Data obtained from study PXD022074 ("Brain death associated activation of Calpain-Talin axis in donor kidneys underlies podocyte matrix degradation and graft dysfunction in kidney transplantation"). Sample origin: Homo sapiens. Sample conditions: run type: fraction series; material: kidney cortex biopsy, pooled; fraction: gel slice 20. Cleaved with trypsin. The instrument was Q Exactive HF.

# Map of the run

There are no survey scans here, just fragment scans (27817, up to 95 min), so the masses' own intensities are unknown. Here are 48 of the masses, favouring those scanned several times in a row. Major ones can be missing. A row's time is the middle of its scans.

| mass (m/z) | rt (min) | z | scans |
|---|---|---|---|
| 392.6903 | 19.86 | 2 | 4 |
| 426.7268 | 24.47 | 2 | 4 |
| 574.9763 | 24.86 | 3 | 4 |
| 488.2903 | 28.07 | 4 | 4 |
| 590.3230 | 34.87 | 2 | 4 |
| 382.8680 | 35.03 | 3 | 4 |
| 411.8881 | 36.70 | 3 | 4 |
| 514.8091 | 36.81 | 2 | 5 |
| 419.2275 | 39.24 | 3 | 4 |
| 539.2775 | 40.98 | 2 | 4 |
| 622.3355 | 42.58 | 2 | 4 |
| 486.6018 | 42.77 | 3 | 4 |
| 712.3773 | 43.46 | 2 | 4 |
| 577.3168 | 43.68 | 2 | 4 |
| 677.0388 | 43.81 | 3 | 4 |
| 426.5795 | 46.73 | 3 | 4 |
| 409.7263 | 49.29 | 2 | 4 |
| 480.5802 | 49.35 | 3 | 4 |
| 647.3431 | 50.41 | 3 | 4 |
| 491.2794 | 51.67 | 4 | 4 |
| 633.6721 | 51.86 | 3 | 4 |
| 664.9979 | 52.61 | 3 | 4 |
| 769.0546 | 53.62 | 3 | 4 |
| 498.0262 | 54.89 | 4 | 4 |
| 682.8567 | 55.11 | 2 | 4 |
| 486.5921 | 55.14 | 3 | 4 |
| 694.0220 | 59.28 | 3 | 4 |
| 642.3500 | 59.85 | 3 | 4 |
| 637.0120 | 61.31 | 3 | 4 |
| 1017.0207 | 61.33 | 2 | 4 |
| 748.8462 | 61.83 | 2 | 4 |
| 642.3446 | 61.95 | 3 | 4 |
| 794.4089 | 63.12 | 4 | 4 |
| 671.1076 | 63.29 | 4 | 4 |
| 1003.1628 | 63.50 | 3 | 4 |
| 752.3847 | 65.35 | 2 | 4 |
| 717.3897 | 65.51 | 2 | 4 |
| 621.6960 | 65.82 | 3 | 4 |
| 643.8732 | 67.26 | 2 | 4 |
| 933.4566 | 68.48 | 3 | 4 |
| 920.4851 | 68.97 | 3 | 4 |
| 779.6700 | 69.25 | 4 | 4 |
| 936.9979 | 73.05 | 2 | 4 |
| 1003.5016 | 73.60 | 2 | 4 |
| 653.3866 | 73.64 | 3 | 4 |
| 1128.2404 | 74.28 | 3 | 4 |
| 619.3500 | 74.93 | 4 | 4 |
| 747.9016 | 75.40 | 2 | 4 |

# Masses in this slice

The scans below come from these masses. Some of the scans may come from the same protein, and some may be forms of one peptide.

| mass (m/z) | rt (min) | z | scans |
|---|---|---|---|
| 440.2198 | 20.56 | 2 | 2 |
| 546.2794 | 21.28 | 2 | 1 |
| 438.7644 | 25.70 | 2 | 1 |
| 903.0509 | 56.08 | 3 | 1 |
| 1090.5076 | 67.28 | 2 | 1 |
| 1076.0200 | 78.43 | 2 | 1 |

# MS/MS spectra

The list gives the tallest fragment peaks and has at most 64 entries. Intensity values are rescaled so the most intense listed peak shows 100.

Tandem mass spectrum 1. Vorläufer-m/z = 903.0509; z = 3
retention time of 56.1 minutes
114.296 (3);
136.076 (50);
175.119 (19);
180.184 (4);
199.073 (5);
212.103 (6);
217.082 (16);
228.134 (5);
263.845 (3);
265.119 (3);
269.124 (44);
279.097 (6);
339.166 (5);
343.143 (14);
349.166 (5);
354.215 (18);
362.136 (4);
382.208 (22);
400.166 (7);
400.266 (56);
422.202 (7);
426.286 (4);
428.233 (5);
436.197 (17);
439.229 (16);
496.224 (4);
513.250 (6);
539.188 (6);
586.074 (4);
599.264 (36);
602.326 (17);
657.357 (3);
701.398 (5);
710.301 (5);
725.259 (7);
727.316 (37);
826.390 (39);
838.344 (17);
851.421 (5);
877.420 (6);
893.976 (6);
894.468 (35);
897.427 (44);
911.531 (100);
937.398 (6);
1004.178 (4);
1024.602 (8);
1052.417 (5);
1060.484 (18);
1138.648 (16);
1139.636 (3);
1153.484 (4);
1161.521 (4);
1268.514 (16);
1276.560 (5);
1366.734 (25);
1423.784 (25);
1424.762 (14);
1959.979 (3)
What each peak is:
  175.119 y1
  349.166 y2
  436.197 y3
  599.264 y4
  727.316 y5
  826.390 y6
  897.427 y7
  1060.484 y8
  1161.521 y9
  1276.560 y10
  539.188 b5
  725.259 b6
  838.344 b7
  937.398 b8
  1153.484 b10
  1268.514 b11
  710.301 y5-NH3
  136.076 imm. Y
Peptide candidates:
- GNDDHWIVDTDYDTYAVQYSC[Propionamide]R | 90%
Protein: Retinol-binding protein 4 (RBP4, P02753)

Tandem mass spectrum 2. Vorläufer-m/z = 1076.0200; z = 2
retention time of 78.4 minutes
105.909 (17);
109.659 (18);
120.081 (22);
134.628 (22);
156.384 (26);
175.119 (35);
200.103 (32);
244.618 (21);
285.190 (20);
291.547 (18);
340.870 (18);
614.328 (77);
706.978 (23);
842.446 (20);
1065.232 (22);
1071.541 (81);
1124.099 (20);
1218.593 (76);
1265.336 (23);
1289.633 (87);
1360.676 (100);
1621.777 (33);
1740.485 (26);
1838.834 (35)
What each peak is:
  175.119 y1
  614.328 y4
  842.446 y6
  1071.541 y9
  1218.593 y10
  1289.633 y11
  1360.676 y12
  1621.777 y15
  1838.834 y17
  200.103 b3
  120.081 imm. F
Peptide candidates:
- AGAIGC[Carbamidomethyl]GGFAAFSAAIDYYLR | 99%
Protein: Mitochondrial import inner membrane translocase subunit Tim22 (TIMM22, Q9Y584)

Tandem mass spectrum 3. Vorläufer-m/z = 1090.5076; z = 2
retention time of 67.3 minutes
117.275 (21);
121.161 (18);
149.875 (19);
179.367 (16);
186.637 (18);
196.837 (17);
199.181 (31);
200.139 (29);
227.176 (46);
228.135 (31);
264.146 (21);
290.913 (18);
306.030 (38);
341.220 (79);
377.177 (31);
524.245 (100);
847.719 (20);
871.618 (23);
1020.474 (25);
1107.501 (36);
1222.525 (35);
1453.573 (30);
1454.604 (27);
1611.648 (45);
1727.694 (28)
What each peak is:
  377.177 y3
  524.245 y4
  1020.474 y8
  1107.501 y9
  1222.525 y10
  1611.648 y14
  227.176 b2
  341.220 b3
  199.181 a2
  200.139 LN-CO internal
  228.135 LN internal
Peptide candidates:
- LLNLDGTC[Carbamidomethyl]ADSYSFVFSRD | 90%
Protein: Retinol-binding protein 4 (RBP4, P02753)

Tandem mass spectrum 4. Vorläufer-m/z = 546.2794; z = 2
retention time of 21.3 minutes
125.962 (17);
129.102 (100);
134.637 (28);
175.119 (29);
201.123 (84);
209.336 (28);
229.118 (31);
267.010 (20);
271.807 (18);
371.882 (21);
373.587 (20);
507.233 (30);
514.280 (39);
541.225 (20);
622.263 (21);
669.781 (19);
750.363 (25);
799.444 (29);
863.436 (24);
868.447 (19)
What each peak is:
  175.119 y1
  507.233 y4
  622.263 y5
  750.363 y6
  863.436 y7
  229.118 b2
  799.444 y7-CH4SO
  201.123 a2
  514.280 parent-CH4SO++
Peptide candidates:
- EVLKDM[Oxidation]GQR | 99%
Protein: Mitochondrial import inner membrane translocase subunit Tim22 (TIMM22, Q9Y584)

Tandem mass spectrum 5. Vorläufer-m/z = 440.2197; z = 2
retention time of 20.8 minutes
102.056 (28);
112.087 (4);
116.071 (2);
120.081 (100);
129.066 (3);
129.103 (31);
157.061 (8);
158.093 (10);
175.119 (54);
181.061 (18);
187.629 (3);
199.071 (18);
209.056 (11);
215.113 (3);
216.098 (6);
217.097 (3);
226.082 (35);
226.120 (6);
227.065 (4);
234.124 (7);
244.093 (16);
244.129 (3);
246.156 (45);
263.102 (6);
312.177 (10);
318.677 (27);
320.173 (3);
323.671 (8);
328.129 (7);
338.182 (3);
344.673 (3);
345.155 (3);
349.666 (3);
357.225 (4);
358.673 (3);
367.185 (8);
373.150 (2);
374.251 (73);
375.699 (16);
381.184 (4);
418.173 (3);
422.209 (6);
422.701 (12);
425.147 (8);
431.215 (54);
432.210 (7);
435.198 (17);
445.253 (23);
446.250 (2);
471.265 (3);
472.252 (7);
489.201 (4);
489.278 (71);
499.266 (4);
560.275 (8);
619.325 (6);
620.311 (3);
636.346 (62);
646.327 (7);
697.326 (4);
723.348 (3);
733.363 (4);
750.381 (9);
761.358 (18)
What each peak is:
  175.119 y1
  246.156 y2
  374.251 y3
  489.278 y4
  636.346 y5
  318.677 y5++
  375.699 y6++
  244.093 b2
  158.093 y1-NH3
  357.225 y3-NH3
  471.265 y4-H2O
  472.252 y4-NH3
  619.325 y5-NH3
  733.363 y6-NH3
  367.185 y6-NH3++
  226.082 b2-H2O
  227.065 b2-NH3
  373.150 b3-H2O
  102.056 a1
  216.098 a2
  431.215 parent-H2O++
  244.129 DK internal
  263.102 FD internal
  112.087 imm. R-NH3
  120.081 imm. F
Peptide candidates:
- ENFDKAR | 99%
Protein: Retinol-binding protein 4 (RBP4, P02753)

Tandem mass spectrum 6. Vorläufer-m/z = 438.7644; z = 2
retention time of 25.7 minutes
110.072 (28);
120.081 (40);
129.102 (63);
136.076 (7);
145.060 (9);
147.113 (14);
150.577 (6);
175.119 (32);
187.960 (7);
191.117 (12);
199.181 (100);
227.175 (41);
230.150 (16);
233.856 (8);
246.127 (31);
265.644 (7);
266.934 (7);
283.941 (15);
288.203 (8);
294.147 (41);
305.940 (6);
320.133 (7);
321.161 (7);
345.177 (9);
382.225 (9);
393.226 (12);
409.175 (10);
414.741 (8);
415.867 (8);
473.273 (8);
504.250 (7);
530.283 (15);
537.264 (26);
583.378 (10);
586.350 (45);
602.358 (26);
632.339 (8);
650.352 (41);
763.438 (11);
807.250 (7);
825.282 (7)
What each peak is:
  147.113 y1
  294.147 y2
  409.175 y3
  537.264 y4
  650.352 y5
  763.438 y6
  382.225 y6++
  227.175 b2
  583.378 b5
  129.102 y1-H2O
  230.150 y2-CH4SO
  345.177 y3-CH4SO
  473.273 y4-CH4SO
  586.350 y5-CH4SO
  632.339 y5-H2O
  199.181 a2
  504.250 LKDM[Oxidation] internal
Peptide candidates:
- LLLKDM[Oxidation]K | 99%
Protein: Signal peptidase complex subunit 3 (SPCS3, P61009)

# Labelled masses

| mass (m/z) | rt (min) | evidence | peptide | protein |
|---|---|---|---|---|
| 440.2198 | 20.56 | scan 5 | ENFDKAR | RBP4 |
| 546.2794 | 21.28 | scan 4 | EVLKDM[Oxidation]GQR | TIMM22 |
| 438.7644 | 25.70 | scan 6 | LLLKDM[Oxidation]K | SPCS3 |
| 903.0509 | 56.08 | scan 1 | GNDDHWIVDTDYDTYAVQYSC[Propionamide]R | RBP4 |
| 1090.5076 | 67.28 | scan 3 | LLNLDGTC[Carbamidomethyl]ADSYSFVFSRD | RBP4 |
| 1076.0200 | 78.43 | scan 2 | AGAIGC[Carbamidomethyl]GGFAAFSAAIDYYLR | TIMM22 |

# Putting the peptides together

- Scans 1, 3 and 5: 3 peptides of Retinol-binding protein 4 (RBP4, P02753). These scans cover residues 31-37 and 118-158 of its 201 residues.
- Scans 2 and 4: 2 peptides of Mitochondrial import inner membrane translocase subunit Tim22 (TIMM22, Q9Y584). These scans cover residues 113-121 and 174-194 of its 194 residues.